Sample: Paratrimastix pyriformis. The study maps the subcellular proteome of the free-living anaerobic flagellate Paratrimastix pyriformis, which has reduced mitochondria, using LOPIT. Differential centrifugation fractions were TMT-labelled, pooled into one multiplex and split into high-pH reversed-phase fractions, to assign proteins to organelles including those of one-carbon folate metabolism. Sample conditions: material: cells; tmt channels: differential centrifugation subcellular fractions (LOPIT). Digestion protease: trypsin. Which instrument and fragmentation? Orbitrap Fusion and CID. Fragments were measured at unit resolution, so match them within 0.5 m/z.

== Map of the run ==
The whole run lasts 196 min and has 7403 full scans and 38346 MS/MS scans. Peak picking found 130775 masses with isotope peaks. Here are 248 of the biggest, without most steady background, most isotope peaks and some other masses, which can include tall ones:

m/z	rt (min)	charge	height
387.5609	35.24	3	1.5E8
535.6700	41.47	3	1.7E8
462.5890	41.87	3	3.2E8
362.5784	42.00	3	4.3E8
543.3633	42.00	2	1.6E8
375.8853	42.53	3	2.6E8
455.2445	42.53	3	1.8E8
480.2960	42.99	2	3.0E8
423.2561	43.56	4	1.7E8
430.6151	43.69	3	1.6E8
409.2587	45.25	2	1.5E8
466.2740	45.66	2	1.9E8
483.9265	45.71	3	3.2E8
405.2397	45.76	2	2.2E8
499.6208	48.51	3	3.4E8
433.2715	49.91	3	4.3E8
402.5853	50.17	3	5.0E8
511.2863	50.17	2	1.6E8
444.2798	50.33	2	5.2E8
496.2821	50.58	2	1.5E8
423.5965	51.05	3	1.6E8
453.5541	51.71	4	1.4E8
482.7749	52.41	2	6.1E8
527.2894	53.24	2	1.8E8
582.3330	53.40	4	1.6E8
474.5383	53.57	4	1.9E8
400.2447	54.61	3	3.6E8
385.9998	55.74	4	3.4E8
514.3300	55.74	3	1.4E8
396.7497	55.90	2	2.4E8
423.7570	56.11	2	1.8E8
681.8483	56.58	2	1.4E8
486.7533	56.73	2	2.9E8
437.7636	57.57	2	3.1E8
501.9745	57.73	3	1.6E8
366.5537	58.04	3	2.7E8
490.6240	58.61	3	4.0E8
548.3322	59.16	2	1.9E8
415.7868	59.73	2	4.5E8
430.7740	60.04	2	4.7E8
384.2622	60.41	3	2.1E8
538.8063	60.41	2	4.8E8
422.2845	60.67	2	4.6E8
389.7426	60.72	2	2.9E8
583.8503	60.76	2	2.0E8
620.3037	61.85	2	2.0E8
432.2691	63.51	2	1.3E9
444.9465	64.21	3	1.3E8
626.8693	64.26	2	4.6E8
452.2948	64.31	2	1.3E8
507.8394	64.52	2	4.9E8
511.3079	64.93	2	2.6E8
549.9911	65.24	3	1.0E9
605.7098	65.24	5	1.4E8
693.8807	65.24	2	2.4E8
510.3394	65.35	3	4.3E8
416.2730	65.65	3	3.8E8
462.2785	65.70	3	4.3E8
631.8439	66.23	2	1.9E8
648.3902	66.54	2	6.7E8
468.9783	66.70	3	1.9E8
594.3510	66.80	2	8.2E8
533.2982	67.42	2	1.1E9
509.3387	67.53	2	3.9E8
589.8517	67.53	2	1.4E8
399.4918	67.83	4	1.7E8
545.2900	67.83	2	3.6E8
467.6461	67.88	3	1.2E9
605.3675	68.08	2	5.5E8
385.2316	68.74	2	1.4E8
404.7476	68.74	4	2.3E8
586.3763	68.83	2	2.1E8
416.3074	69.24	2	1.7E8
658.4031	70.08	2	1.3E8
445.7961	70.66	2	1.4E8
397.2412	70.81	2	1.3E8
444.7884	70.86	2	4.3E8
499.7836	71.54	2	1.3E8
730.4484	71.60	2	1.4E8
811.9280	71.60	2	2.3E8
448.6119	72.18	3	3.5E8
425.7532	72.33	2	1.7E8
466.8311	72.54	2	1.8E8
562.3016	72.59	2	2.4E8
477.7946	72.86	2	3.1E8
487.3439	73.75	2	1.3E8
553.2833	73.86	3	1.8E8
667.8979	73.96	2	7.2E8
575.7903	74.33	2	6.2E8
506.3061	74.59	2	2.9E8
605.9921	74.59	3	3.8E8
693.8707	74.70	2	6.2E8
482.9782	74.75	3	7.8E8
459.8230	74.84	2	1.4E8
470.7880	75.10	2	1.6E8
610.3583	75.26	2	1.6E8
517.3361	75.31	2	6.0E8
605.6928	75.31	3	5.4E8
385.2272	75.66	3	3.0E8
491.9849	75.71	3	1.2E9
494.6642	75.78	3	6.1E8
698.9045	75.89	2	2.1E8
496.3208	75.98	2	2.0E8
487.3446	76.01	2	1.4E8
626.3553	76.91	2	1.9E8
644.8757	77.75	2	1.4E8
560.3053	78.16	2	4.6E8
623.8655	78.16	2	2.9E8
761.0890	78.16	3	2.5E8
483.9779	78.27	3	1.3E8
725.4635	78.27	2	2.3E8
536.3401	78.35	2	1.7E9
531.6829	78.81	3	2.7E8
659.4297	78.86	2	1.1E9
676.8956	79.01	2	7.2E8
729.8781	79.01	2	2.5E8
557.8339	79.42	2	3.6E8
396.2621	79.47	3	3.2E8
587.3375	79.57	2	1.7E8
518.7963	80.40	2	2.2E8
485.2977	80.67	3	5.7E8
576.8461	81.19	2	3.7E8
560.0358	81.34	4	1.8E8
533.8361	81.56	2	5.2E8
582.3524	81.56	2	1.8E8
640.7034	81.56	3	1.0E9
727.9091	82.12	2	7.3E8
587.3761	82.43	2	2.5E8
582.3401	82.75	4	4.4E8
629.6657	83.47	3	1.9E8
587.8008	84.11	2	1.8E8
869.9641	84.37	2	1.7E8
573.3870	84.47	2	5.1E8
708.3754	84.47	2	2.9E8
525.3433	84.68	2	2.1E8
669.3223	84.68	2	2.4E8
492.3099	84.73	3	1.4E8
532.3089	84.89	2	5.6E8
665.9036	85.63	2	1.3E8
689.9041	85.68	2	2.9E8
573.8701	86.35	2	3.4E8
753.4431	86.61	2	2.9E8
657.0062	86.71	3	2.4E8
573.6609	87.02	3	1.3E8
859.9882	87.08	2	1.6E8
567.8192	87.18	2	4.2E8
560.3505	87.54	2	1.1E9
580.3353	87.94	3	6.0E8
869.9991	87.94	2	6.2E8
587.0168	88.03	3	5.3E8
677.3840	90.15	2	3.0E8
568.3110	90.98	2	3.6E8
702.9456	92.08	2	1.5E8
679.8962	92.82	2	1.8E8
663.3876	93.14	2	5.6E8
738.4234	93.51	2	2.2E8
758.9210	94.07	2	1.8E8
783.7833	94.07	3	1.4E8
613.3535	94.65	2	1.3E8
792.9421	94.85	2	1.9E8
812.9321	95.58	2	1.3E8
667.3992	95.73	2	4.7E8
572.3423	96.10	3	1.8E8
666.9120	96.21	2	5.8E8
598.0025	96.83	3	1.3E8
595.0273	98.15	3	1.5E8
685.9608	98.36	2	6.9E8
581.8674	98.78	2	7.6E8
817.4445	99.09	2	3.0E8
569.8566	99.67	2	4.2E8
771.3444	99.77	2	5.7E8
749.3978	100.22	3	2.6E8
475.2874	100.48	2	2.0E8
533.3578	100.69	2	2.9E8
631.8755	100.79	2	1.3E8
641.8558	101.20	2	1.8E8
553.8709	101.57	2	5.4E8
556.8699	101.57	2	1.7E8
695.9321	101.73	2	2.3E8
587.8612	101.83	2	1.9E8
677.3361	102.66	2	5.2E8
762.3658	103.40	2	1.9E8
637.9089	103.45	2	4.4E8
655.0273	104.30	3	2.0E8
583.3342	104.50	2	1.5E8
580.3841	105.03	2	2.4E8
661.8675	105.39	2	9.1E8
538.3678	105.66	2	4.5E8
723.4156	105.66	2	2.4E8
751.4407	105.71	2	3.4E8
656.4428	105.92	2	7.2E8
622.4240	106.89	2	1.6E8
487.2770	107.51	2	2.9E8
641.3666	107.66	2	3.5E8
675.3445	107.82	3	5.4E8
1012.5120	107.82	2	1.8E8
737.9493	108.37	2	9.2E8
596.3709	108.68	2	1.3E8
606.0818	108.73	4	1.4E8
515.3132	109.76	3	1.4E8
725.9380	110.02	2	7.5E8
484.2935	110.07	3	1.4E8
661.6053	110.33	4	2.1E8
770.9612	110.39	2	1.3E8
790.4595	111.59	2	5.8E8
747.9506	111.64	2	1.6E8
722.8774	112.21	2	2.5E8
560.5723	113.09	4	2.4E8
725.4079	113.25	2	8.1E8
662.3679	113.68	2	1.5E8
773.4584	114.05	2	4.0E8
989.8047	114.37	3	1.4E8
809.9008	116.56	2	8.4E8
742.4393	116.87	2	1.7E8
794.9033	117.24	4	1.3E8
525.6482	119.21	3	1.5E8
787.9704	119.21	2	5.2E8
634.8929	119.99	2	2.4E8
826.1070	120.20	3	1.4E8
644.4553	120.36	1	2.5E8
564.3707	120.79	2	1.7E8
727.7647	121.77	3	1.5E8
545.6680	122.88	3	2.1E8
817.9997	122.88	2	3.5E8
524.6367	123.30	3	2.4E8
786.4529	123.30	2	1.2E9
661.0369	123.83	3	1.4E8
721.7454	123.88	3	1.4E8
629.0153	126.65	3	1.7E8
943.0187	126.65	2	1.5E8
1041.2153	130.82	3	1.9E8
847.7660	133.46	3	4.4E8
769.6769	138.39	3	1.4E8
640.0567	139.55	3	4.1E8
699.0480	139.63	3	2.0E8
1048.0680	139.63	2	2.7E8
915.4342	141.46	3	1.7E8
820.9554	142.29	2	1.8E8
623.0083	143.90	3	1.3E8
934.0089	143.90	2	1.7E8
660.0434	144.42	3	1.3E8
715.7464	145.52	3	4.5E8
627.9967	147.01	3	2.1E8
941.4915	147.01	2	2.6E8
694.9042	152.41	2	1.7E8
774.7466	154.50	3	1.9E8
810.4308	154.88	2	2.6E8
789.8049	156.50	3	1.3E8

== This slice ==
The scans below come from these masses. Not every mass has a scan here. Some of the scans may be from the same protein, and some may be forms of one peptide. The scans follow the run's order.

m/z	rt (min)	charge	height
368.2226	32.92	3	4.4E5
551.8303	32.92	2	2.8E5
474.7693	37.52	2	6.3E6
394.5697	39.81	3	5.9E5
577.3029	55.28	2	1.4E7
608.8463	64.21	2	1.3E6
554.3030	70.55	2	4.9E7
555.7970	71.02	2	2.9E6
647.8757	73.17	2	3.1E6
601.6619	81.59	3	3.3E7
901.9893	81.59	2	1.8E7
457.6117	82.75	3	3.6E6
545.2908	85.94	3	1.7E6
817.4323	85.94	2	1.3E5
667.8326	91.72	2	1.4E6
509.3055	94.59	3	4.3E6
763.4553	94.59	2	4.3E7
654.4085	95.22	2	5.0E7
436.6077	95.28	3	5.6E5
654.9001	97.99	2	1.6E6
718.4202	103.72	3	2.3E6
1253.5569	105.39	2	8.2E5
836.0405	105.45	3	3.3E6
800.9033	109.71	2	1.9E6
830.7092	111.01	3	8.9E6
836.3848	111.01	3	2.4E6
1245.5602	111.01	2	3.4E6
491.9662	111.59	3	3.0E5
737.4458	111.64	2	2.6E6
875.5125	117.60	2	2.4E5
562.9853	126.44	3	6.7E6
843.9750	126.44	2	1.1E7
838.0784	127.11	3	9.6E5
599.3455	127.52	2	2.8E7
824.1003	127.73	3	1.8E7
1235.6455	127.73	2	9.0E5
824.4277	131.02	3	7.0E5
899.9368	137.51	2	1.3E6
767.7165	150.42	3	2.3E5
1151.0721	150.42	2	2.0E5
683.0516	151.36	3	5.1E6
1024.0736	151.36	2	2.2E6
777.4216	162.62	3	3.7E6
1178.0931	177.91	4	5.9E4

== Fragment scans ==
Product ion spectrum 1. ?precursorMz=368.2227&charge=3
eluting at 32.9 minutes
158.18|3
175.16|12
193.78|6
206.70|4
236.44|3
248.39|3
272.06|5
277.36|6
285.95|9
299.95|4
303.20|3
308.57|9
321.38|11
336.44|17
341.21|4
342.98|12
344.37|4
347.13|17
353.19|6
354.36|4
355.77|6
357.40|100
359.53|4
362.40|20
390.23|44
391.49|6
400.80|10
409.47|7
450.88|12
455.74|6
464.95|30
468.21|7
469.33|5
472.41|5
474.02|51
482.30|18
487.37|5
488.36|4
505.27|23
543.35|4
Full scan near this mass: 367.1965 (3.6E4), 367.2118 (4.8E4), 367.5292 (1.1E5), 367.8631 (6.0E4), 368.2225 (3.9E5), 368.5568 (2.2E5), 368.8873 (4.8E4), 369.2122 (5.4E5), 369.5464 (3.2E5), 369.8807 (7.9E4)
Best match: [+229.1629]-RLVDSQR
Probability: 0.95
Peak identities:
y1	175.16
y2	303.20
b4^2+	357.40
precursor-H2O^3+	362.40
y3	390.23
b5^2+	400.80
b6^2+	464.95
b2-NH3	482.30
y4	505.27

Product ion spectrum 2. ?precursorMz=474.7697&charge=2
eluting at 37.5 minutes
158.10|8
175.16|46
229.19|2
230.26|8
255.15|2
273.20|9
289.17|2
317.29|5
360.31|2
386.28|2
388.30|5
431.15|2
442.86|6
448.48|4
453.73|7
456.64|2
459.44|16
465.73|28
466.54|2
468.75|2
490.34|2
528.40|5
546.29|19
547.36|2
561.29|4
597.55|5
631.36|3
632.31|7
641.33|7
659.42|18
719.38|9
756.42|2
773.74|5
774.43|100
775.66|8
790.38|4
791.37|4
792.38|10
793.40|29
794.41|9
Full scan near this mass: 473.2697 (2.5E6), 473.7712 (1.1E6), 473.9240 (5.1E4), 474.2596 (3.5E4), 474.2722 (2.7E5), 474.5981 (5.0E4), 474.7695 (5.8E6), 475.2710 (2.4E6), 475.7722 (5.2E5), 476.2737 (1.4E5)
Best match: [+229.1629]-SAASIDR
Probability: 0.99
Peak identities:
y1-NH3	158.10
y1	175.16
y2-NH3	273.20
a1	289.17
b1	317.29
a2	360.31
b2	388.30
b3	459.44
precursor-H2O^2+	465.73
y4	490.34
b4-H2O	528.40
b4	546.29
b4 M+1	547.36
y5	561.29
a5	631.36
y6	632.31
b5-H2O	641.33
b5	659.42
b6-H2O	756.42
b6	774.43

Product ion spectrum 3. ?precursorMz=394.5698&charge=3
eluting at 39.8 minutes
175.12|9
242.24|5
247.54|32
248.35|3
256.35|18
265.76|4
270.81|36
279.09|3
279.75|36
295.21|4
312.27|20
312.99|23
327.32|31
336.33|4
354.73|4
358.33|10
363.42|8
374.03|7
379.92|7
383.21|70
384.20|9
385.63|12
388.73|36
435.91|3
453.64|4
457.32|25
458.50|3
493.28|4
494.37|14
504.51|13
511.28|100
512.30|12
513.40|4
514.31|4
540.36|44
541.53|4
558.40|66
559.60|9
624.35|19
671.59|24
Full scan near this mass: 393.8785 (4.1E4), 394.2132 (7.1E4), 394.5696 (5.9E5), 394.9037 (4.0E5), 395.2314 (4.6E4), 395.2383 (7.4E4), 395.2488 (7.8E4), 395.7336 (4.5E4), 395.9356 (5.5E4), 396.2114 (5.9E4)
Best match: [+229.1629]-QVTIQAHR
Probability: 0.99
Peak identities:
y1	175.12
y4^2+	256.35
y2-NH3	295.21
y2	312.27
y5^2+	312.99
b4-H2O^2+	327.32
b4^2+	336.33
b1	358.33
y6^2+	363.42
y3	383.21
y3 M+1	384.20
precursor-H2O^3+	388.73
b6^2+	435.91
b2	457.32
b2 M+1	458.50
b7^2+	504.51
y4	511.28
y4 M+1	512.30
b3-H2O	540.36
b3-H2O M+1	541.53
b3	558.40
y5	624.35
b4	671.59

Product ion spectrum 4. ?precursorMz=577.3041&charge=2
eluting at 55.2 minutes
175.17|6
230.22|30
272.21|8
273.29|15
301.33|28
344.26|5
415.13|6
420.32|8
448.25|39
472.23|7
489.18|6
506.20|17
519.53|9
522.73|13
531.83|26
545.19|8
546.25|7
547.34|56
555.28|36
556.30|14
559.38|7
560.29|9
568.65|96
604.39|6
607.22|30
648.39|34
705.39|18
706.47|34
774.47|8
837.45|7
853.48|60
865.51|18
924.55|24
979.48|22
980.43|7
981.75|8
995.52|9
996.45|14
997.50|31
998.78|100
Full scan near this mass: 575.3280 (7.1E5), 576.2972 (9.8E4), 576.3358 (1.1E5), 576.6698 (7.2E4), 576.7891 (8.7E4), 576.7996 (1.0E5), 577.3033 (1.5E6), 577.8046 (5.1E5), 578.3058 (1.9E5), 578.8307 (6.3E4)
Best match: [+229.1629]-AFVTGC[+57.0215]NR
Probability: 0.99
Peak identities:
y1	175.17
y2-NH3	272.21
a1	273.29
b1	301.33
a2	420.32
b2	448.25
y4-NH3	489.18
y4	506.20
b3	547.34
precursor-H2O^2+	568.65
y5	607.22
b4	648.39
b5	705.39
y6	706.47
a6	837.45
y7	853.48
b6	865.51
b7	979.48
b7 M+1	980.43

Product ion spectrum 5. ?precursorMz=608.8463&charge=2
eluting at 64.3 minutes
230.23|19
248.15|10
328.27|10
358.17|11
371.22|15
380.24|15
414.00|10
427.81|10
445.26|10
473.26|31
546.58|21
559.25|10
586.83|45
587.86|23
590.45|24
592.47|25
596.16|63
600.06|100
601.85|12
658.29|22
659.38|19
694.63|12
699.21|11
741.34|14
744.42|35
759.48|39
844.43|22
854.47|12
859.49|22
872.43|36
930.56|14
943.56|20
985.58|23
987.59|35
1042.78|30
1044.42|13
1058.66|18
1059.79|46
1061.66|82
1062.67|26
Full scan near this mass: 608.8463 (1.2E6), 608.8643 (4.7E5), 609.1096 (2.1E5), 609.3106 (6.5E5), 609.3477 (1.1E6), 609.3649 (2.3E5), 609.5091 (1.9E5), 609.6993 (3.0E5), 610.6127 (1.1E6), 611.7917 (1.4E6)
Best match: [+229.1629]-GGEANTILGR
Probability: 0.99
Peak identities:
y3-NH3 or y6-H2O^2+	328.27
a3	445.26
b3	473.26
y5	559.25
precursor-H2O^2+	600.06
b5	658.29
b6-H2O	741.34
y7	744.42
b6	759.48
a7	844.43
b7-H2O	854.47
b7	872.43
y9	930.56
b8	985.58

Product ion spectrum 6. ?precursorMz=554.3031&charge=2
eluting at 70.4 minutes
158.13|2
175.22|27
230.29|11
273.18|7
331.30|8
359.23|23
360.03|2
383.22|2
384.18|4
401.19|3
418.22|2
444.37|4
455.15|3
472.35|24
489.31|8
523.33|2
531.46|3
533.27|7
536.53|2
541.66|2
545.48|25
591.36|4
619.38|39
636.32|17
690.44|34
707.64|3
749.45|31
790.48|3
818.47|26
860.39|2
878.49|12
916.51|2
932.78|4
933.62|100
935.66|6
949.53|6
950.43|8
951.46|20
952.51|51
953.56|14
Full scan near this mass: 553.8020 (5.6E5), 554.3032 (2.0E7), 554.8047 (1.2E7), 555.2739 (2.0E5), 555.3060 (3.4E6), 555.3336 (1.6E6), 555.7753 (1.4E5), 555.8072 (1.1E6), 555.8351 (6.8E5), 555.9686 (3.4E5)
Best match: [+229.1629]-ELFAQDR
Probability: 0.99
Peak identities:
y1-NH3	158.13
y1	175.22
y2-NH3	273.18
a1	331.30
b1	359.23
b1 M+1	360.03
y3-NH3	401.19
y3	418.22
a2	444.37
b2	472.35
y4	489.31
precursor-H2O^2+	545.48
a3	591.36
b3	619.38
y5	636.32
b4	690.44
y6	749.45
a5	790.48
b5	818.47
b6-NH3	916.51
b6	933.62

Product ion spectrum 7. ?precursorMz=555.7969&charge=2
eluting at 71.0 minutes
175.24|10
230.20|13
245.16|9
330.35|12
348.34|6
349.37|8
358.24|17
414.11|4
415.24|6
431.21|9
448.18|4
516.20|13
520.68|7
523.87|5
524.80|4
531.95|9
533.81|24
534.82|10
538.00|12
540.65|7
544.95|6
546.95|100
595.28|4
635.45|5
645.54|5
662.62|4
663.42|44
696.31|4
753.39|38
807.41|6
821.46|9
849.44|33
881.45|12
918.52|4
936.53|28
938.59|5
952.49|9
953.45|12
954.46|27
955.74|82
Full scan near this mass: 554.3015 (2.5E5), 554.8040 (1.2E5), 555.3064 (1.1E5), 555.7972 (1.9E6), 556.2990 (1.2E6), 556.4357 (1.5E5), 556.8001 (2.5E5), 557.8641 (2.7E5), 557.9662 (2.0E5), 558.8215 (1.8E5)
Best match: [+229.1629]-QGTFWSR
Probability: 0.98
Peak identities:
y1	175.24
y2-NH3	245.16
a1	330.35
b1	358.24
b2	415.24
y3-NH3	431.21
y3	448.18
b3	516.20
precursor-H2O^2+	546.95
y4	595.28
a4	635.45
b4	663.42
y5	696.31
y6	753.39
a5	821.46
b5	849.44
b6-H2O	918.52
b6	936.53

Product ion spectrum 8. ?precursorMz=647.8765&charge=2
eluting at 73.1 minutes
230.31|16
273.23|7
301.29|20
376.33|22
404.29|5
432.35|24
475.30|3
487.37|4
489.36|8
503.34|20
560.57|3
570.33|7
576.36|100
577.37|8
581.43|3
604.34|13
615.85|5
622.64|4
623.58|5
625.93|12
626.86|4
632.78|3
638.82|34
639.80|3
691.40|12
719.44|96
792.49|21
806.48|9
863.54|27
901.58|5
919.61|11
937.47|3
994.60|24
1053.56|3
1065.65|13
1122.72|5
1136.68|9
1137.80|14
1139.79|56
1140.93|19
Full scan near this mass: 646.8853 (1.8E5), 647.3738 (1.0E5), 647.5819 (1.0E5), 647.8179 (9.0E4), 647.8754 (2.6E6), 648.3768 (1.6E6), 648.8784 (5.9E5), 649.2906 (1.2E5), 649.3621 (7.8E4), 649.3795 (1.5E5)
Best match: [+229.1629]-AMATDSLK[+229.1629]
Probability: 0.99
Peak identities:
a1	273.23
b1	301.29
y1	376.33
a2	404.29
b2	432.35
a3	475.30
y2	489.36
b3	503.34
y3	576.36
y3 M+1	577.37
b4	604.34
precursor-H2O^2+	638.82
y4	691.40
b5	719.44
y5	792.49
b6	806.48
y6	863.54
b7-H2O	901.58
b7	919.61
y7	994.60

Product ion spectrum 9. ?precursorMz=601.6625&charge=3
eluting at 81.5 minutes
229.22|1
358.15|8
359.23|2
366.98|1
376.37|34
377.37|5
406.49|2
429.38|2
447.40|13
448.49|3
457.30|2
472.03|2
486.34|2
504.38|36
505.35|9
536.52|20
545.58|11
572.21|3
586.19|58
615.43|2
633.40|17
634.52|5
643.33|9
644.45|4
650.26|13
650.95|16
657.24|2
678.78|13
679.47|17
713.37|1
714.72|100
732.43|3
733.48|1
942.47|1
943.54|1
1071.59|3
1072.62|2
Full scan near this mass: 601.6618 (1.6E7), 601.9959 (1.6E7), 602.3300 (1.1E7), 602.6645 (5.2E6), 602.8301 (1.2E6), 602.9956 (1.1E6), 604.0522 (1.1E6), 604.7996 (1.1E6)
Best match: [+229.1629]-EAAAAAPMEVEGAK[+229.1629]
Probability: 0.99
Peak identities:
y1	376.37
y1 M+1	377.37
b7^2+	406.49
y2	447.40
y2 M+1	448.49
y3	504.38
y3 M+1	505.35
b9^2+ or y8-H2O^2+	536.52
y8^2+	545.58
b10^2+	586.19
y4	633.40
y4 M+1	634.52
b5	643.33
b5 M+1	644.45
b11^2+	650.26
b12^2+ or y12-H2O^2+	678.78
b13^2+	714.72
y5	732.43
y5 M+1	733.48
b8	942.47
b9	1071.59

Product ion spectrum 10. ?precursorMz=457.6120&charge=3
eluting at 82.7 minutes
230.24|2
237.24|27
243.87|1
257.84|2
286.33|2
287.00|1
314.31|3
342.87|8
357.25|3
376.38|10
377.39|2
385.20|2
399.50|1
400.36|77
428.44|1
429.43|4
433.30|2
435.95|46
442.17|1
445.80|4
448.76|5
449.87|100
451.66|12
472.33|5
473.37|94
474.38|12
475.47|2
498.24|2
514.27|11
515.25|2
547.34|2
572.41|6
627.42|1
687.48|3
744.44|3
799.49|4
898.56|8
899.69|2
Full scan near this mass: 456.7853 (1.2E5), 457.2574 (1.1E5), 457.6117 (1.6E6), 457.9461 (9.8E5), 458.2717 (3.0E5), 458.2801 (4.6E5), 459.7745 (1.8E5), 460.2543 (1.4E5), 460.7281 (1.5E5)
Best match: [+229.1629]-FHLGDVPK[+229.1629]
Probability: 0.99
Peak identities:
y2^2+	237.24
b2^2+	257.84
b3^2+	314.31
b4^2+	342.87
y1	376.38
b5^2+	400.36
y6^2+	429.43
b6^2+	449.87
precursor-H2O^3+	451.66
y2	473.37
y2 M+1	474.38
b2	514.27
b2 M+1	515.25
y3	572.41
b3	627.42
y4	687.48
y5	744.44
b5	799.49
b6	898.56
b6 M+1	899.69

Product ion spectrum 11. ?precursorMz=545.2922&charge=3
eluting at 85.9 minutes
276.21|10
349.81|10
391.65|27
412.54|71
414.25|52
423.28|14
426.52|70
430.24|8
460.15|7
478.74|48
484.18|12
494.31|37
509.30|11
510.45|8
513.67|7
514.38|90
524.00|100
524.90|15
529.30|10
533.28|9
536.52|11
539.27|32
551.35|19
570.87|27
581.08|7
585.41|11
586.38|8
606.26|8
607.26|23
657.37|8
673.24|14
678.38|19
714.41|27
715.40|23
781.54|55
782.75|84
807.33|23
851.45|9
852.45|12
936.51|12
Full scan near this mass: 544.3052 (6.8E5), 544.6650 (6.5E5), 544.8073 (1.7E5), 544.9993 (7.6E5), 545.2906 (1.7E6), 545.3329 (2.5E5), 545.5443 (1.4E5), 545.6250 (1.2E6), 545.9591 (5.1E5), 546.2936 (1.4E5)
Best match: [+229.1629]-IAHFEEALATM[+15.9949]R
Probability: 0.99
Peak identities:
b3^2+	276.21
b4^2+	349.81
b2	414.25
y3	423.28
b6^2+	478.74
y4	494.31
b7^2+	514.38
b3-H2O or y9-H2O^2+	533.28
precursor-H2O^3+	539.27
b3	551.35
b8^2+	570.87
b9^2+	606.26
y5	607.26
y6	678.38
y7	807.33
y8	936.51

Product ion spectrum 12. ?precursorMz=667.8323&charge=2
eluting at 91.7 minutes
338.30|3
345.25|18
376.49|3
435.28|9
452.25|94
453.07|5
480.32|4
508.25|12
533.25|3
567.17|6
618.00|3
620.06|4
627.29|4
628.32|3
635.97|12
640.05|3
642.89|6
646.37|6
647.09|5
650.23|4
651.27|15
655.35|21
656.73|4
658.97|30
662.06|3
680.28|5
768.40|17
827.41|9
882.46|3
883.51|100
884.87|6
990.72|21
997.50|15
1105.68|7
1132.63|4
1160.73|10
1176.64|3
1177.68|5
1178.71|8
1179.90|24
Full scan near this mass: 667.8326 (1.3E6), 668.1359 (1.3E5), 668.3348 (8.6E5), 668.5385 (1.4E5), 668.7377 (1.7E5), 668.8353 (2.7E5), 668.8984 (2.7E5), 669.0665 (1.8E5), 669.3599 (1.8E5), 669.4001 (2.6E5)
Best match: [+229.1629]-DYFIN[+0.9840]NYR
Probability: 0.95
Peak identities:
y2	338.30
b1	345.25
y3-NH3	435.28
y3	452.25
y3 M+1	453.07
a2	480.32
b2	508.25
y4	567.17
a3	627.29
b3	655.35
precursor-H2O^2+	658.97
y5	680.28
b4	768.40
y6	827.41
b5	883.51
b6	997.50
a7	1132.63
b7	1160.73

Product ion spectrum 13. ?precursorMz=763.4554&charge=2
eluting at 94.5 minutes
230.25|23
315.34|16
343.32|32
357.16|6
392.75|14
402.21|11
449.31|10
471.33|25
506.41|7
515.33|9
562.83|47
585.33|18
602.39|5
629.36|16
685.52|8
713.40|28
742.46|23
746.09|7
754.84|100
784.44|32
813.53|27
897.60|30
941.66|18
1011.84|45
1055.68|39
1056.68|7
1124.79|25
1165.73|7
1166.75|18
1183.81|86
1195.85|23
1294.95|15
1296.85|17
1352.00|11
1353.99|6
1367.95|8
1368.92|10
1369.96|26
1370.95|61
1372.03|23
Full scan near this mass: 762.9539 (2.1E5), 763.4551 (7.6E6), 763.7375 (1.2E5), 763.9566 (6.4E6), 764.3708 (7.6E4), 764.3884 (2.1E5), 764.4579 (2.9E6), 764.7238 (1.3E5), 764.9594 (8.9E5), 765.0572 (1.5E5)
Best match: [+229.1629]-IQNQALNIAVGR
Probability: 0.99
Peak identities:
a1	315.34
b1	343.32
y4	402.21
b2	471.33
y5	515.33
b3	585.33
y6	629.36
a4	685.52
b4	713.40
y7	742.46
precursor-H2O^2+	754.84
b5	784.44
y8	813.53
b6	897.60
y9	941.66
b7	1011.84
y10	1055.68
y10 M+1	1056.68
b8	1124.79
y11-H2O	1165.73
y11-NH3	1166.75
y11	1183.81
b9	1195.85
b10	1294.95
b11	1352.00

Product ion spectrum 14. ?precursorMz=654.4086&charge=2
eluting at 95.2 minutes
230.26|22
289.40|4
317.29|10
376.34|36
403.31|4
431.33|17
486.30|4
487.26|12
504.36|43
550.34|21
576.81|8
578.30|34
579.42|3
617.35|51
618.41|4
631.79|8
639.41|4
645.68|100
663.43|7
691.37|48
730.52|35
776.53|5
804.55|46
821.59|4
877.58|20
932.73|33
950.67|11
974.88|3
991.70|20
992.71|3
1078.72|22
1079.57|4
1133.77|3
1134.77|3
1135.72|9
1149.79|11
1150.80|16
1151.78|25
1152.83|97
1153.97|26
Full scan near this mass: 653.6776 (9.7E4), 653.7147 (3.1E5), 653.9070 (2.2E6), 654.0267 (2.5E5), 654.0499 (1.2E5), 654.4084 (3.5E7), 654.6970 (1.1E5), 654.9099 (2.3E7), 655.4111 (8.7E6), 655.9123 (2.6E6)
Best match: [+229.1629]-SNFLLQK[+229.1629]
Probability: 0.99
Peak identities:
a1	289.40
b1	317.29
y1	376.34
a2	403.31
b2	431.33
y2-H2O	486.30
y2-NH3	487.26
y2	504.36
a3	550.34
b3	578.30
b3 M+1	579.42
y3	617.35
y3 M+1	618.41
precursor-H2O^2+	645.68
a4	663.43
b4	691.37
y4	730.52
a5	776.53
b5	804.55
y5	877.58
b6	932.73
y6	991.70
y6 M+1	992.71

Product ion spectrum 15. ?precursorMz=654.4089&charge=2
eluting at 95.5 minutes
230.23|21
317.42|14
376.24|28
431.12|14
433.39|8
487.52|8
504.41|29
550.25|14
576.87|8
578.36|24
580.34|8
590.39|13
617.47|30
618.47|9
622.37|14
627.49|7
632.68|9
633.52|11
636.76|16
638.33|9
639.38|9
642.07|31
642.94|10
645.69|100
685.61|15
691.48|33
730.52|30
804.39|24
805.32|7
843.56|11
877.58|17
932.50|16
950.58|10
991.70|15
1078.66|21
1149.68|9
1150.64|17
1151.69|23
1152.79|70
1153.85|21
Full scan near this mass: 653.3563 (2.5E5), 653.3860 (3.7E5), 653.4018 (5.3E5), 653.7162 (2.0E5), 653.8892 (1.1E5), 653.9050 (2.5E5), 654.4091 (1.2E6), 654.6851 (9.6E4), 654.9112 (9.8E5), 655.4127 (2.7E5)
Same precursor as scan 14 and at about the same time. Shared peaks include that scan's b5, b6, y1, y2, y3, y4, y5 and y6.
Best match: [+229.1629]-SNFLLQK[+229.1629]
Probability: 0.99
Peak identities:
b1	317.42
y1	376.24
b2	431.12
y2	504.41
a3	550.25
b3	578.36
y3	617.47
y3 M+1	618.47
precursor-H2O^2+	645.69
b4	691.48
y4	730.52
b5	804.39
b5 M+1	805.32
y5	877.58
b6	932.50
y6	991.70

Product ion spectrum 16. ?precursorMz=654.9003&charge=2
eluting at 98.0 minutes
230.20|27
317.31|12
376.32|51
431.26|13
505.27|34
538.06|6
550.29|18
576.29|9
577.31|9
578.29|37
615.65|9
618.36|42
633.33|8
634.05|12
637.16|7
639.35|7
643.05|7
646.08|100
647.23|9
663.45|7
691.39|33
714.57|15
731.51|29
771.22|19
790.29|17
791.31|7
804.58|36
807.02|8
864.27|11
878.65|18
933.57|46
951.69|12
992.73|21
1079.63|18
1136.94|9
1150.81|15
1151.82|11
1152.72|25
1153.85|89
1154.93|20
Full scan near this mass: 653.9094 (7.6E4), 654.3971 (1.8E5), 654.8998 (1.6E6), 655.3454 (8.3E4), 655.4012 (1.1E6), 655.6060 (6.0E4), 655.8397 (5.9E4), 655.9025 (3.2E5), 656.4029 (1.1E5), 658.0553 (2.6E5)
Relative to scan 15, the neutral mass is about 0.98 Da heavier. Recurring here: that scan's b1, b2, b3, b4, b5 and y1.
Best match: [+229.1629]-SNFLLQ[+0.9840]K[+229.1629]
Probability: 0.99
Peak identities:
b1	317.31
y1	376.32
b2	431.26
y2	505.27
a3	550.29
b3	578.29
y3	618.36
precursor-H2O^2+	646.08
a4	663.45
b4	691.39
y4-NH3	714.57
y4	731.51
b5	804.58
y5	878.65
b6	933.57
y6	992.73

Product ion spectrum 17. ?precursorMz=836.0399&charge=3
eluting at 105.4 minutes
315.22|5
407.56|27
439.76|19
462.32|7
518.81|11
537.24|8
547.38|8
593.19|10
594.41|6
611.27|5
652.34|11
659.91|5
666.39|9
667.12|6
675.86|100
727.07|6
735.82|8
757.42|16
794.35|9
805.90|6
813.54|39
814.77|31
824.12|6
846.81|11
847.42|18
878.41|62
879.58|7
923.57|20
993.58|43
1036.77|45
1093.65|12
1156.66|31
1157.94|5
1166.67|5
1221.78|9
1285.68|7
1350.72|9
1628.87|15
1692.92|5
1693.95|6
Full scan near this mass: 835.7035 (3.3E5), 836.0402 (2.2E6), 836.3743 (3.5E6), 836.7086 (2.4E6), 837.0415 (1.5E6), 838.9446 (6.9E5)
Best match: [+229.1629]-YC[+57.0215]IQELGQEYDPEDSQM[+15.9949]R
Probability: 0.99
Peak identities:
y7^2+	439.76
b5^2+	462.32
b6^2+	518.81
y4	537.24
b7^2+	547.38
y5	652.34
b3	666.39
b9-H2O^2+	667.12
b9^2+	675.86
y12-H2O^2+	727.07
y12^2+	735.82
b10^2+	757.42
b4	794.35
b11-H2O^2+	805.90
y7	878.41
y7 M+1	879.58
b5	923.57
y8	993.58
b6	1036.77
b7	1093.65
y9	1156.66
b17^2+	1166.67
b8	1221.78
y10	1285.68
b9	1350.72
b11	1628.87

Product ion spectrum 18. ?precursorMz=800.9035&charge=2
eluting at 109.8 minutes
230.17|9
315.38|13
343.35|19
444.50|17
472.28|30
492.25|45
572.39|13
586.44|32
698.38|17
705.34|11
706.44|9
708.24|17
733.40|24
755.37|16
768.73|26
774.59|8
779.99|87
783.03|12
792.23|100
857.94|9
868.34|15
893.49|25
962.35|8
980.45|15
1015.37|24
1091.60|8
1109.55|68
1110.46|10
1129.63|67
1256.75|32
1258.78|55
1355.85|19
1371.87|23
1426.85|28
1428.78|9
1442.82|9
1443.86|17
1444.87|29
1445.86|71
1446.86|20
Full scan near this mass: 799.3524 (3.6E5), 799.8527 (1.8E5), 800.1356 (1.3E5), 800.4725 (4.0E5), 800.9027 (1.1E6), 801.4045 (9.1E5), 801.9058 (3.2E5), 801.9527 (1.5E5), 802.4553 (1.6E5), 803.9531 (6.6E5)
Best match: [+229.1629]-LENFC[+57.0215]SEFVAR
Probability: 0.99
Peak identities:
a1	315.38
b1	343.35
a2	444.50
b2	472.28
y4	492.25
b3	586.44
a4	705.34
y6	708.24
b4	733.40
precursor-H2O^2+	792.23
y7	868.34
b5	893.49
b6-H2O	962.35
b6	980.45
y8	1015.37
b7-H2O	1091.60
b7	1109.55
b7 M+1	1110.46
y9	1129.63
b8	1256.75
y10	1258.78
b9	1355.85
b10	1426.85

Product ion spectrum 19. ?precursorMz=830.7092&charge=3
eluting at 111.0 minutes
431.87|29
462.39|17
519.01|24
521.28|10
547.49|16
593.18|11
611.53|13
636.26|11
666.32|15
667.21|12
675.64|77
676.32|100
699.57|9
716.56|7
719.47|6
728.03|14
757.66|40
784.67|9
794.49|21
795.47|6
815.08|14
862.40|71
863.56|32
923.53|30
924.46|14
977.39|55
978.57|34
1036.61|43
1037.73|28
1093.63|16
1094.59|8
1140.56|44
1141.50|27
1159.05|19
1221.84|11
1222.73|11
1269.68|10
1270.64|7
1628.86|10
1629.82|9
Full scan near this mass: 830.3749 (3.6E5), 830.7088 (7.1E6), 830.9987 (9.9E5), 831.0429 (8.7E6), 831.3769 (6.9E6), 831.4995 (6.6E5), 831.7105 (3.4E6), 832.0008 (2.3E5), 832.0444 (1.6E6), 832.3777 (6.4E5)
Compared with scan 17, the neutral mass is about 15.99 Da lighter. Shared peaks include scan 17's b5^2+, b6, b6^2+, b7, b7^2+, b9^2+, b10^2+ and b11. Shifted by that mass, divided by the ion's charge: scan 17's y4 to 521.28, y5 to 636.26, y7 to 862.40, y7^2+ to 431.87, y8 to 977.39.
Best match: [+229.1629]-YC[+57.0215]IQELGQEYDPEDSQMR
Probability: 0.99
Peak identities:
y7^2+	431.87
b5^2+	462.39
b6^2+	519.01
y4	521.28
b7^2+	547.49
b8^2+	611.53
y5	636.26
b3	666.32
b9^2+	676.32
y11^2+	699.57
y12^2+	728.03
b10^2+	757.66
y13^2+	784.67
b4	794.49
b4 M+1	795.47
b11^2+	815.08
y7	862.40
b5	923.53
b5 M+1	924.46
y8	977.39
y8 M+1	978.57
b6	1036.61
b6 M+1	1037.73
b7	1093.63
b7 M+1	1094.59
y9	1140.56
y9 M+1	1141.50
y10	1269.68
y10 M+1	1270.64
b11	1628.86
b11 M+1	1629.82

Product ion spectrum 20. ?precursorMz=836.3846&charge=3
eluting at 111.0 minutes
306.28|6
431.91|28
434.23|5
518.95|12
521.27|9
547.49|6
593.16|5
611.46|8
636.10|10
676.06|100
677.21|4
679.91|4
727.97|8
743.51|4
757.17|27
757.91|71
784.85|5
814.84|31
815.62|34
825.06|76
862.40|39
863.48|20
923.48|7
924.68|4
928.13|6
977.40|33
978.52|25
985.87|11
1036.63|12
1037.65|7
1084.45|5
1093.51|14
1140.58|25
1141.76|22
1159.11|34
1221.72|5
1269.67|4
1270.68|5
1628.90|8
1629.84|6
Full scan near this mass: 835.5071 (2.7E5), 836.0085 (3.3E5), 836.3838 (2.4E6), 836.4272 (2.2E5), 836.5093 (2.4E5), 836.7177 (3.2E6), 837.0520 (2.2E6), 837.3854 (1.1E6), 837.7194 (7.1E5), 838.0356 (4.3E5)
Relative to scan 17, this peptide measures about 1.03 Da heavier. Shared peaks include scan 17's b5, b6, b6^2+, b7^2+, b8, b9^2+, b10^2+ and b11.
Best match: [+229.1629]-YC[+57.0215]IQELGQEYDPEDSQ[+0.9840]M[+15.9949]R
Probability: 0.65
Other candidates: [+229.1629]-YC[+57.0215]IQELGQEYDPEDSQM[+15.9949]R at M+1 (0.15); other (0.20)
A deamidated peptide is hard to tell from a heavier isotope of the unmodified one.
Peak identities, taking the likeliest candidate:
y3-NH3	434.23
b6^2+	518.95
y4-NH3	521.27
b7^2+	547.49
b8^2+	611.46
y5-NH3	636.10
b9^2+	676.06
b10^2+	757.17
b11^2+	814.84
y7-NH3	862.40
b5	923.48
b13^2+	928.13
b14^2+	985.87
b6	1036.63
b6 M+1	1037.65
b16-H2O^2+	1084.45
b7 or b16^2+	1093.51
y9-NH3	1140.58
y9-NH3 M+1	1141.76
b8	1221.72
b11	1628.90
b11 M+1	1629.84

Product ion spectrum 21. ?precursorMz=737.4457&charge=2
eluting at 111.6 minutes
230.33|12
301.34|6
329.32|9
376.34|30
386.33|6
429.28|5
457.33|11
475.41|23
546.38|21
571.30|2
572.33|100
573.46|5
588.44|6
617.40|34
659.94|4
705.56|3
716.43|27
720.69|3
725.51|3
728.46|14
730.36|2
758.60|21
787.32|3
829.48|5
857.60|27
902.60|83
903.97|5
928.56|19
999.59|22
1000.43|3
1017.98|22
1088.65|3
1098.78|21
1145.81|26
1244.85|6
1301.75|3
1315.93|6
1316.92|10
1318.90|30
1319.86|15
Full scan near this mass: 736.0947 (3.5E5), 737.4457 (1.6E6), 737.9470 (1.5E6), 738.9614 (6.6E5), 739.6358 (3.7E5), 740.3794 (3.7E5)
Best match: [+229.1629]-VGADWVAAVK[+229.1629]
Probability: 0.99
Peak identities:
a1	301.34
b1	329.32
y1	376.34
b2	386.33
a3	429.28
b3	457.33
y2	475.41
y3	546.38
b4	572.33
y4	617.40
y5	716.43
precursor-H2O^2+	728.46
a5	730.36
b5	758.60
a6	829.48
b6	857.60
y6	902.60
b7	928.56
b8	999.59
b8 M+1	1000.43
y8	1088.65
b9	1098.78
y9	1145.81

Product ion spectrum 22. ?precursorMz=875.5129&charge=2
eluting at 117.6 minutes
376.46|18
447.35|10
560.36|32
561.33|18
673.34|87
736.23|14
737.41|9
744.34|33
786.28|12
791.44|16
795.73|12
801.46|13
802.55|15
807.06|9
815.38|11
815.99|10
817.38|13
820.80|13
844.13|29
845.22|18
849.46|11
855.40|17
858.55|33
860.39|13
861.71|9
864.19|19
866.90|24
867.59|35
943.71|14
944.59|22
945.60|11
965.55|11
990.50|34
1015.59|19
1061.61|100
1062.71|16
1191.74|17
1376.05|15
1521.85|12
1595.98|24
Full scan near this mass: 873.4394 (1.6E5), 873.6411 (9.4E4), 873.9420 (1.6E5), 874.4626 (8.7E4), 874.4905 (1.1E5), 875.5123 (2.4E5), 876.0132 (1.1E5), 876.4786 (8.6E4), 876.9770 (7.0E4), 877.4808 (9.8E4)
Best match: [+229.1629]-SNELLFQEALK[+229.1629]
Probability: 0.95
Peak identities:
y1	376.46
b3 or y3	560.36
b4	673.34
b5	786.28
y5	817.38
b7	1061.61
b7 M+1	1062.71

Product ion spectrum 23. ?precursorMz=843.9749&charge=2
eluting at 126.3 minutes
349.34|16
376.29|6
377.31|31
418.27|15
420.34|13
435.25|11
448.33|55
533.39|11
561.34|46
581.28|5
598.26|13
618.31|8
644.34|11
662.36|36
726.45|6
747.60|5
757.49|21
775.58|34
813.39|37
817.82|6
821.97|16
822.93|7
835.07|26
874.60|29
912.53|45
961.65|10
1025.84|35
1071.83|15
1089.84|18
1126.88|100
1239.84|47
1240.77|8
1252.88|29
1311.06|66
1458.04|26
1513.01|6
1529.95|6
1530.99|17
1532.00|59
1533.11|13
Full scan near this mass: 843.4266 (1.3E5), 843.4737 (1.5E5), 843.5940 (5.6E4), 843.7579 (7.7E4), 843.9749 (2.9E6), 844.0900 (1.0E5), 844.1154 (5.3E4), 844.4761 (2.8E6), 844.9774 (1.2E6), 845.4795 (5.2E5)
Best match: [+229.1629]-FAITIVSQYPYR
Probability: 0.99
Peak identities:
a1	349.34
b1	377.31
y3-NH3	418.27
a2	420.34
y3	435.25
b2	448.33
a3	533.39
b3	561.34
y4-NH3	581.28
y4	598.26
b4-H2O	644.34
b4	662.36
y5	726.45
a5	747.60
b5-H2O	757.49
b5	775.58
y6	813.39
precursor-H2O^2+	835.07
b6	874.60
y7	912.53
b7	961.65
y8	1025.84
b8-H2O	1071.83
b8	1089.84
y9	1126.88
y10	1239.84
y10 M+1	1240.77
b9	1252.88
y11	1311.06
b11	1513.01

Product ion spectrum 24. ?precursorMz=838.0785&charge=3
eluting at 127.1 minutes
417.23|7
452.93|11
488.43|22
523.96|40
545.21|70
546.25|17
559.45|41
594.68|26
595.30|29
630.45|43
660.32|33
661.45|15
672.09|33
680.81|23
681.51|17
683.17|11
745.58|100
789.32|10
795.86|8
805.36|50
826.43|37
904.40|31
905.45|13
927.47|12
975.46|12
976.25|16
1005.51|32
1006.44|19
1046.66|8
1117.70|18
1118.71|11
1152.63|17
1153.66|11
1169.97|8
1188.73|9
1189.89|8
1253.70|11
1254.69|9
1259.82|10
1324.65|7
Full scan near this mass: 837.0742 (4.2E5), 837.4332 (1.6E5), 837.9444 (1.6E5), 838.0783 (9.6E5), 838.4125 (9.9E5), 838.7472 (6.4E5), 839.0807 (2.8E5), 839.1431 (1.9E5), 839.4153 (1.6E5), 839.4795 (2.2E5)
Best match: [+229.1629]-TATATSAAAAAAATFTDEDPLC[+57.0215]R
Probability: 0.99
Peak identities:
b7^2+	417.23
y7^2+ or b8^2+	452.93
b9^2+	488.43
b10^2+	523.96
y4	545.21
y4 M+1	546.25
b11^2+	559.45
b12^2+	595.30
b13^2+	630.45
y5	660.32
y5 M+1	661.45
b14-H2O^2+	672.09
b14^2+	680.81
b15-H2O^2+	745.58
y6	789.32
y15-H2O^2+ or b16-H2O^2+	795.86
y15^2+ or b16^2+	805.36
y7	904.40
y7 M+1	905.45
b9	975.46
y8 or y20^2+	1005.51
b10	1046.66
b11	1117.70
b11 M+1	1118.71
y9	1152.63
y9 M+1	1153.66
b22^2+	1169.97
b12	1188.73
b12 M+1	1189.89
y10	1253.70
y10 M+1	1254.69
b13	1259.82
y11	1324.65

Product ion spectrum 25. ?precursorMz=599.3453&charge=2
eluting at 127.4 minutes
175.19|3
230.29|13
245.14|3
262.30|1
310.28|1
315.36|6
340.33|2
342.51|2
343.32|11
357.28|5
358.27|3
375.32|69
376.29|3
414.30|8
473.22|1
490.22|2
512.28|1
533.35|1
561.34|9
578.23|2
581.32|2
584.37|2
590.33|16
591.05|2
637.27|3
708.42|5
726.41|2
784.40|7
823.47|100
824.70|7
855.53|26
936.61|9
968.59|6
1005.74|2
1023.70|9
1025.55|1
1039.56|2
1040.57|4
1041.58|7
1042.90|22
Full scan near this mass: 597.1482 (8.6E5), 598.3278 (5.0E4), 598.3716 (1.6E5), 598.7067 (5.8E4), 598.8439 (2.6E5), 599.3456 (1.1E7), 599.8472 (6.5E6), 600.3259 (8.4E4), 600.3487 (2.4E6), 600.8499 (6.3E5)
Best match: [+229.1629]-IAFFDLSR
Probability: 0.99
Peak identities:
y1	175.19
y2-NH3	245.14
a1	315.36
b1	343.32
y3-H2O	357.28
y3	375.32
y3 M+1	376.29
b2	414.30
y4	490.22
b3	561.34
precursor-H2O^2+	590.33
y5	637.27
b4	708.42
y6	784.40
b5	823.47
y7	855.53
b6	936.61
b7-H2O	1005.74
b7	1023.70

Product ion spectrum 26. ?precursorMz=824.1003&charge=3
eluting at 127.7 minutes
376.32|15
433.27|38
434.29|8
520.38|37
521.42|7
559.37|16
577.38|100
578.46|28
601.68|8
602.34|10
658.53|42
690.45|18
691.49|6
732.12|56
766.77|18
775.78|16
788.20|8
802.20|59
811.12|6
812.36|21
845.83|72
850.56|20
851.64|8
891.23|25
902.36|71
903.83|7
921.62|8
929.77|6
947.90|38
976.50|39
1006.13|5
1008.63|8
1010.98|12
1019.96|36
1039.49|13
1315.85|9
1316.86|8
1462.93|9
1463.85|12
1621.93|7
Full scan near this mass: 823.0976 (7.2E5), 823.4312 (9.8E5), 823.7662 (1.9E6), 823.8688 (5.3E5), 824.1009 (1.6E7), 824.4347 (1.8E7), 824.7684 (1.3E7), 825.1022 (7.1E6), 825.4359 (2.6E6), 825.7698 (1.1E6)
Best match: [+229.1629]-TQC[+57.0215]LINQDLFSAC[+57.0215]IGSGK[+229.1629]
Probability: 0.99
Peak identities:
y1	376.32
y2	433.27
y2 M+1	434.29
y3	520.38
y3 M+1	521.42
y4-H2O	559.37
y4	577.38
b3-NH3	602.34
b9^2+	658.53
y5	690.45
y5 M+1	691.49
b10^2+	732.12
b11-H2O^2+	766.77
b11^2+	775.78
b12-H2O^2+	802.20
b12^2+	811.12
y6	850.56
y6 M+1	851.64
b13^2+	891.23
y7	921.62
b14^2+	947.90
y8	1008.63
b16-H2O^2+ or b16-NH3^2+	1010.98
b16^2+	1019.96
b17-H2O^2+ or b17-NH3^2+	1039.49
b9	1315.85
b9 M+1	1316.86
b10	1462.93

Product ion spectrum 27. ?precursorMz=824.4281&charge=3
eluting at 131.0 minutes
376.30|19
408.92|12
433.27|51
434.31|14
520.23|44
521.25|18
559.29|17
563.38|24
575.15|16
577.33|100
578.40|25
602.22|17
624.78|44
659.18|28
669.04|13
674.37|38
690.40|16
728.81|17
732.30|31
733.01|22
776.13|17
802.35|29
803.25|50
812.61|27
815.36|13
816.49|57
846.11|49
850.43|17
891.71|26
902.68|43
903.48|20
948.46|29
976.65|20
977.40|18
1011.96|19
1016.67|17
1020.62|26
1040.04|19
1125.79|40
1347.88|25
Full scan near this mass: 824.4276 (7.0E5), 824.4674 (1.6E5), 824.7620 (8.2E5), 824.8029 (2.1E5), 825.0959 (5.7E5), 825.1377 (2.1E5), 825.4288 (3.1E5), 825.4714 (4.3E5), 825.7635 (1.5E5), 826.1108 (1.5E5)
Relative to scan 26, this peptide measures about 0.98 Da heavier. The peaks in common include scan 26's b11^2+, b13^2+, y1, y2, y3, y4, y5 and y6.
Best match: [+229.1629]-TQ[+0.9840]C[+57.0215]LINQDLFSAC[+57.0215]IGSGK[+229.1629]
Probability: 0.70
Other candidates: [+229.1629]-TQC[+57.0215]LIN[+0.9840]QDLFSAC[+57.0215]IGSGK[+229.1629] (0.15); [+229.1629]-TQC[+57.0215]LINQ[+0.9840]DLFSAC[+57.0215]IGSGK[+229.1629] (0.10)
Positional isomers that this scan does not fully resolve.
Peak identities, taking the likeliest candidate:
y1	376.30
y2	433.27
y2 M+1	434.31
y3	520.23
y3 M+1	521.25
y4-H2O	559.29
y4	577.33
b3-H2O or b8^2+	602.22
b9^2+	659.18
y5	690.40
b10^2+	732.30
b11^2+	776.13
b12-H2O^2+	802.35
y6	850.43
b13^2+	891.71
b14^2+	948.46
b15^2+	976.65

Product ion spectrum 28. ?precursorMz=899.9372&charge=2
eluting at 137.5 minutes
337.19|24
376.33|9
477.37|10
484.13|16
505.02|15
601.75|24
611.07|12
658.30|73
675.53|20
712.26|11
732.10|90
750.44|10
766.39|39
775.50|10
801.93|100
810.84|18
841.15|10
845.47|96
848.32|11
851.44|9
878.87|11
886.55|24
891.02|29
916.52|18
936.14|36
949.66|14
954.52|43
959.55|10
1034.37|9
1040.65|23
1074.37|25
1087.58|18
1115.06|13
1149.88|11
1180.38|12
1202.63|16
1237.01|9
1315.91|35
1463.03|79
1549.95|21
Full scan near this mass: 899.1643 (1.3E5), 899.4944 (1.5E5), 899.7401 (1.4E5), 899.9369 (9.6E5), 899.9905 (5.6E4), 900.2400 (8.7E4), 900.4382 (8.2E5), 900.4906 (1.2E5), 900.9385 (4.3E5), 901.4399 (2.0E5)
Compared with scan 26, the neutral mass is about 671.42 Da lighter. The peaks in common include that scan's b9 and b10. Moved by the same mass: scan 26's y8 to 337.19 (y3 here).
Best match: [+229.1629]-TQC[+57.0215]LINQDLFSAC[+57.0215]
Probability: 0.99
Peak identities:
y3	337.19
y4	484.13
y6	712.26
b5	845.47
precursor-H2O^2+	891.02
y8	954.52
b6	959.55
b7	1087.58
y10	1180.38
b8	1202.63
b9	1315.91
b10	1463.03
b11	1549.95

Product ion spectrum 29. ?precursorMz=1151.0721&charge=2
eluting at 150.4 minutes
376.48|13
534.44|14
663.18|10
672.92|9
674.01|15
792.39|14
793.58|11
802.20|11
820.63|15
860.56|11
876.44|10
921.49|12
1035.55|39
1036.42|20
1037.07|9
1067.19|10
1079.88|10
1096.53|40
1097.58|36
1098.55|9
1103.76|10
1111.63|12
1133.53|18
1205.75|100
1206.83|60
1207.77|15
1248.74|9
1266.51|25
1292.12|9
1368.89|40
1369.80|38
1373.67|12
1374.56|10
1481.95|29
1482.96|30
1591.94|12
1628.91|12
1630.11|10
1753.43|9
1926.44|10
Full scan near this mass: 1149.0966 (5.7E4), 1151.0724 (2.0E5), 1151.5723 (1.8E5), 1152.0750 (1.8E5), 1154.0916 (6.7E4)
Best match: ESDIDLFLYGLNEEEASK[+229.1629]
Probability: 0.99
Peak identities:
y1	376.48
y3	534.44
y4	663.18
y5 or a7	792.39
b7	820.63
y6	921.49
y7	1035.55
y7 M+1	1036.42
b9	1096.53
y9	1205.75
y9 M+1	1206.83
b11-H2O	1248.74
b11	1266.51
y10	1368.89
y10 M+1	1369.80
y11	1481.95
y11 M+1	1482.96
y12	1628.91
y12 M+1	1630.11

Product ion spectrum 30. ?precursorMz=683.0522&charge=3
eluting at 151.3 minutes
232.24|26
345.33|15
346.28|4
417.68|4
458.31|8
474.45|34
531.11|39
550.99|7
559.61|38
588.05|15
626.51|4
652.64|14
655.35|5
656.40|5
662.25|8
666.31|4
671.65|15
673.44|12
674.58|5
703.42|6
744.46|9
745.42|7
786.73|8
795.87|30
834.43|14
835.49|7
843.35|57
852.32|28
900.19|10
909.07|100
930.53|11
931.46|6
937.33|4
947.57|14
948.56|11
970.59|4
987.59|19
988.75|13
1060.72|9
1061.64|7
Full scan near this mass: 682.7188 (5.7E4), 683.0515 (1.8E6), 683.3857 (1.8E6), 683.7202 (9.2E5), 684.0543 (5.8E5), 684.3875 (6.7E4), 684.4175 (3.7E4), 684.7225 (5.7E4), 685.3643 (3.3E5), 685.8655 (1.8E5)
Best match: [+229.1629]-QSLEFLLGGEANTILGR
Probability: 0.99
Peak identities:
y2	232.24
y3	345.33
y4	458.31
b6^2+	474.45
b7^2+	531.11
b8^2+	559.61
b9^2+	588.05
b10^2+	652.64
y6-H2O	655.35
y6	673.44
y6 M+1	674.58
y7	744.46
b13-H2O^2+	786.73
b13^2+	795.87
b5	834.43
b5 M+1	835.49
b14-H2O^2+	843.35
b14^2+	852.32
y9	930.53
y9 M+1	931.46
b16^2+	937.33
b6	947.57
y10-NH3	970.59
y10	987.59
y10 M+1	988.75
b7	1060.72
b7 M+1	1061.64

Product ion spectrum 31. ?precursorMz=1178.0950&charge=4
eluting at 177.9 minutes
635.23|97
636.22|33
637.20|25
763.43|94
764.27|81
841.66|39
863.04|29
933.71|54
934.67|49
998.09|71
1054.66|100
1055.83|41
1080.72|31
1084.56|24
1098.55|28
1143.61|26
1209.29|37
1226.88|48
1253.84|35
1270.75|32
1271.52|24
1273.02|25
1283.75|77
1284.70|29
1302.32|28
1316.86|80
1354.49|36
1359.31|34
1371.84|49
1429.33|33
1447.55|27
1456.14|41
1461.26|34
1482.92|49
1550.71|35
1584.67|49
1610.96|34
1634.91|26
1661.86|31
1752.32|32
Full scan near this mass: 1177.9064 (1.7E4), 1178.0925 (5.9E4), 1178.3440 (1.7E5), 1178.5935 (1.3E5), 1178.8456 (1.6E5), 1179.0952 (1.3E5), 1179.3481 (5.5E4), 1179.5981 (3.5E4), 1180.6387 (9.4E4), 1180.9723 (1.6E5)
Best match: [+229.1629]-LQEQLQEQQQQQQQLGM[+15.9949]DIQQIQETAYQFAVQPLSYR
Probability: 0.90
Peak identities:
y5	635.23
y5 M+1	636.22
y6	763.43
b5	841.66
y8	933.71
y9	1080.72
b7	1098.55
b8	1226.88
b19^2+	1270.75
y21^2+	1273.02
y11	1371.84
b10	1482.92
y26^2+	1550.71
b11	1610.96

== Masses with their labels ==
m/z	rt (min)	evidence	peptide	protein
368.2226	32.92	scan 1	[+229.1629]-RLVDSQR	Ankyrin repeat protein (A0ABQ8U654)
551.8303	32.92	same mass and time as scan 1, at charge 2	[+229.1629]-RLVDSQR	Ankyrin repeat protein (A0ABQ8U654)
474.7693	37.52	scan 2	[+229.1629]-SAASIDR	Ankyrin repeat protein (A0ABQ8U654)
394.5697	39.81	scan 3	[+229.1629]-QVTIQAHR	Ankyrin repeat protein (A0ABQ8U654)
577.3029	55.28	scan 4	[+229.1629]-AFVTGC[+57.0215]NR	Ankyrin repeat protein (A0ABQ8U654)
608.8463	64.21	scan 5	[+229.1629]-GGEANTILGR	Ankyrin repeat protein (A0ABQ8U654)
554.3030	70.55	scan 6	[+229.1629]-ELFAQDR	Ankyrin repeat protein (A0ABQ8U654)
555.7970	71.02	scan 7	[+229.1629]-QGTFWSR	Ankyrin repeat protein (A0ABQ8U654)
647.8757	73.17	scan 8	[+229.1629]-AMATDSLK[+229.1629]	Ankyrin repeat protein (A0ABQ8U654)
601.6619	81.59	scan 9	[+229.1629]-EAAAAAPMEVEGAK[+229.1629]	Ankyrin repeat protein (A0ABQ8U654)
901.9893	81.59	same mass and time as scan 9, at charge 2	[+229.1629]-EAAAAAPMEVEGAK[+229.1629]	Ankyrin repeat protein (A0ABQ8U654)
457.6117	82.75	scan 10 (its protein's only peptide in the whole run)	[+229.1629]-FHLGDVPK[+229.1629]	Uncharacterized protein (A0ABQ8UC21) (rests on one peptide)
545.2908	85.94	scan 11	[+229.1629]-IAHFEEALATM[+15.9949]R	Ankyrin repeat protein (A0ABQ8U654)
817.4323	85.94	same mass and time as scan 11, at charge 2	[+229.1629]-IAHFEEALATM[+15.9949]R	Ankyrin repeat protein (A0ABQ8U654)
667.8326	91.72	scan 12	[+229.1629]-DYFIN[+0.9840]NYR	Ankyrin repeat protein (A0ABQ8U654)
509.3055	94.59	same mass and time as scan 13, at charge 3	[+229.1629]-IQNQALNIAVGR	Ankyrin repeat protein (A0ABQ8U654)
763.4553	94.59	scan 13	[+229.1629]-IQNQALNIAVGR	Ankyrin repeat protein (A0ABQ8U654)
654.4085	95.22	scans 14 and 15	[+229.1629]-SNFLLQK[+229.1629]	Ankyrin repeat protein (A0ABQ8U654)
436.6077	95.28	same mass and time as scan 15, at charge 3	[+229.1629]-SNFLLQK[+229.1629]	Ankyrin repeat protein (A0ABQ8U654)
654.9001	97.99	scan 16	[+229.1629]-SNFLLQ[+0.9840]K[+229.1629]	Ankyrin repeat protein (A0ABQ8U654)
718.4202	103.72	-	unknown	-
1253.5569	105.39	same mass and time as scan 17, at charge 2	[+229.1629]-YC[+57.0215]IQELGQEYDPEDSQM[+15.9949]R	Ankyrin repeat protein (A0ABQ8U654)
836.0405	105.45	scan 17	[+229.1629]-YC[+57.0215]IQELGQEYDPEDSQM[+15.9949]R	Ankyrin repeat protein (A0ABQ8U654)
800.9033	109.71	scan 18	[+229.1629]-LENFC[+57.0215]SEFVAR	Ankyrin repeat protein (A0ABQ8U654)
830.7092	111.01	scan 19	[+229.1629]-YC[+57.0215]IQELGQEYDPEDSQMR	Ankyrin repeat protein (A0ABQ8U654)
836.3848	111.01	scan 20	[+229.1629]-YC[+57.0215]IQELGQEYDPEDSQ[+0.9840]M[+15.9949]R (uncertain)	Ankyrin repeat protein (A0ABQ8U654), if the peptide is right
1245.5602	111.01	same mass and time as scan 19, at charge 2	[+229.1629]-YC[+57.0215]IQELGQEYDPEDSQMR	Ankyrin repeat protein (A0ABQ8U654)
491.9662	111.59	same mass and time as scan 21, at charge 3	[+229.1629]-VGADWVAAVK[+229.1629]	Ankyrin repeat protein (A0ABQ8U654)
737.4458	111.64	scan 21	[+229.1629]-VGADWVAAVK[+229.1629]	Ankyrin repeat protein (A0ABQ8U654)
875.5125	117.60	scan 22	[+229.1629]-SNELLFQEALK[+229.1629]	Ankyrin repeat protein (A0ABQ8U654)
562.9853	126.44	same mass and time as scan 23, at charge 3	[+229.1629]-FAITIVSQYPYR	Ankyrin repeat protein (A0ABQ8U654)
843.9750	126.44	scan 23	[+229.1629]-FAITIVSQYPYR	Ankyrin repeat protein (A0ABQ8U654)
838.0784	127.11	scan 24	[+229.1629]-TATATSAAAAAAATFTDEDPLC[+57.0215]R	Ankyrin repeat protein (A0ABQ8U654)
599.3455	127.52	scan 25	[+229.1629]-IAFFDLSR	Ankyrin repeat protein (A0ABQ8U654)
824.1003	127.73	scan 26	[+229.1629]-TQC[+57.0215]LINQDLFSAC[+57.0215]IGSGK[+229.1629]	Ankyrin repeat protein (A0ABQ8U654)
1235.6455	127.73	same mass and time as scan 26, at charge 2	[+229.1629]-TQC[+57.0215]LINQDLFSAC[+57.0215]IGSGK[+229.1629]	Ankyrin repeat protein (A0ABQ8U654)
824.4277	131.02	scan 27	[+229.1629]-TQ[+0.9840]C[+57.0215]LINQDLFSAC[+57.0215]IGSGK[+229.1629] (site uncertain)	Ankyrin repeat protein (A0ABQ8U654)
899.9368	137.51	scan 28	[+229.1629]-TQC[+57.0215]LINQDLFSAC[+57.0215]	Ankyrin repeat protein (A0ABQ8U654)
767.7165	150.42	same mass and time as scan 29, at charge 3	ESDIDLFLYGLNEEEASK[+229.1629]	Ankyrin repeat protein (A0ABQ8U654)
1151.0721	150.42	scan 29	ESDIDLFLYGLNEEEASK[+229.1629]	Ankyrin repeat protein (A0ABQ8U654)
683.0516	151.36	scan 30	[+229.1629]-QSLEFLLGGEANTILGR	Ankyrin repeat protein (A0ABQ8U654)
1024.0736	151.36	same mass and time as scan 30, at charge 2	[+229.1629]-QSLEFLLGGEANTILGR	Ankyrin repeat protein (A0ABQ8U654)
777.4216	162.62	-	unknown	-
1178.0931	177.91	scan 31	[+229.1629]-LQEQLQEQQQQQQQLGM[+15.9949]DIQQIQETAYQFAVQPLSYR	Ankyrin repeat protein (A0ABQ8U654)

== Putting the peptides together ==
- Scans 1, 2, 3, 4, 5, 6, 7, 8, 9, 11, 12, 13, 14, 15, 16, 17, 18, 19, 21, 22, 23, 24, 25, 26, 27, 28, 29, 30 and 31: 25 peptides of Ankyrin repeat protein (PAPYR_10338, A0ABQ8U654). These scans cover residues 5-15, 34-40, 74-84, 144-169, 193-204, 246-253, 336-342, 574-587, 1029-1040, 1057-1064, 1074-1087, 1187-1223, 1398-1409, 1443-1460, 1551-1558, 1636-1670, 1806-1815, 1840-1847, 1986-2008 and 2167-2173 of its 2194 residues. Scan 20 may belong here too.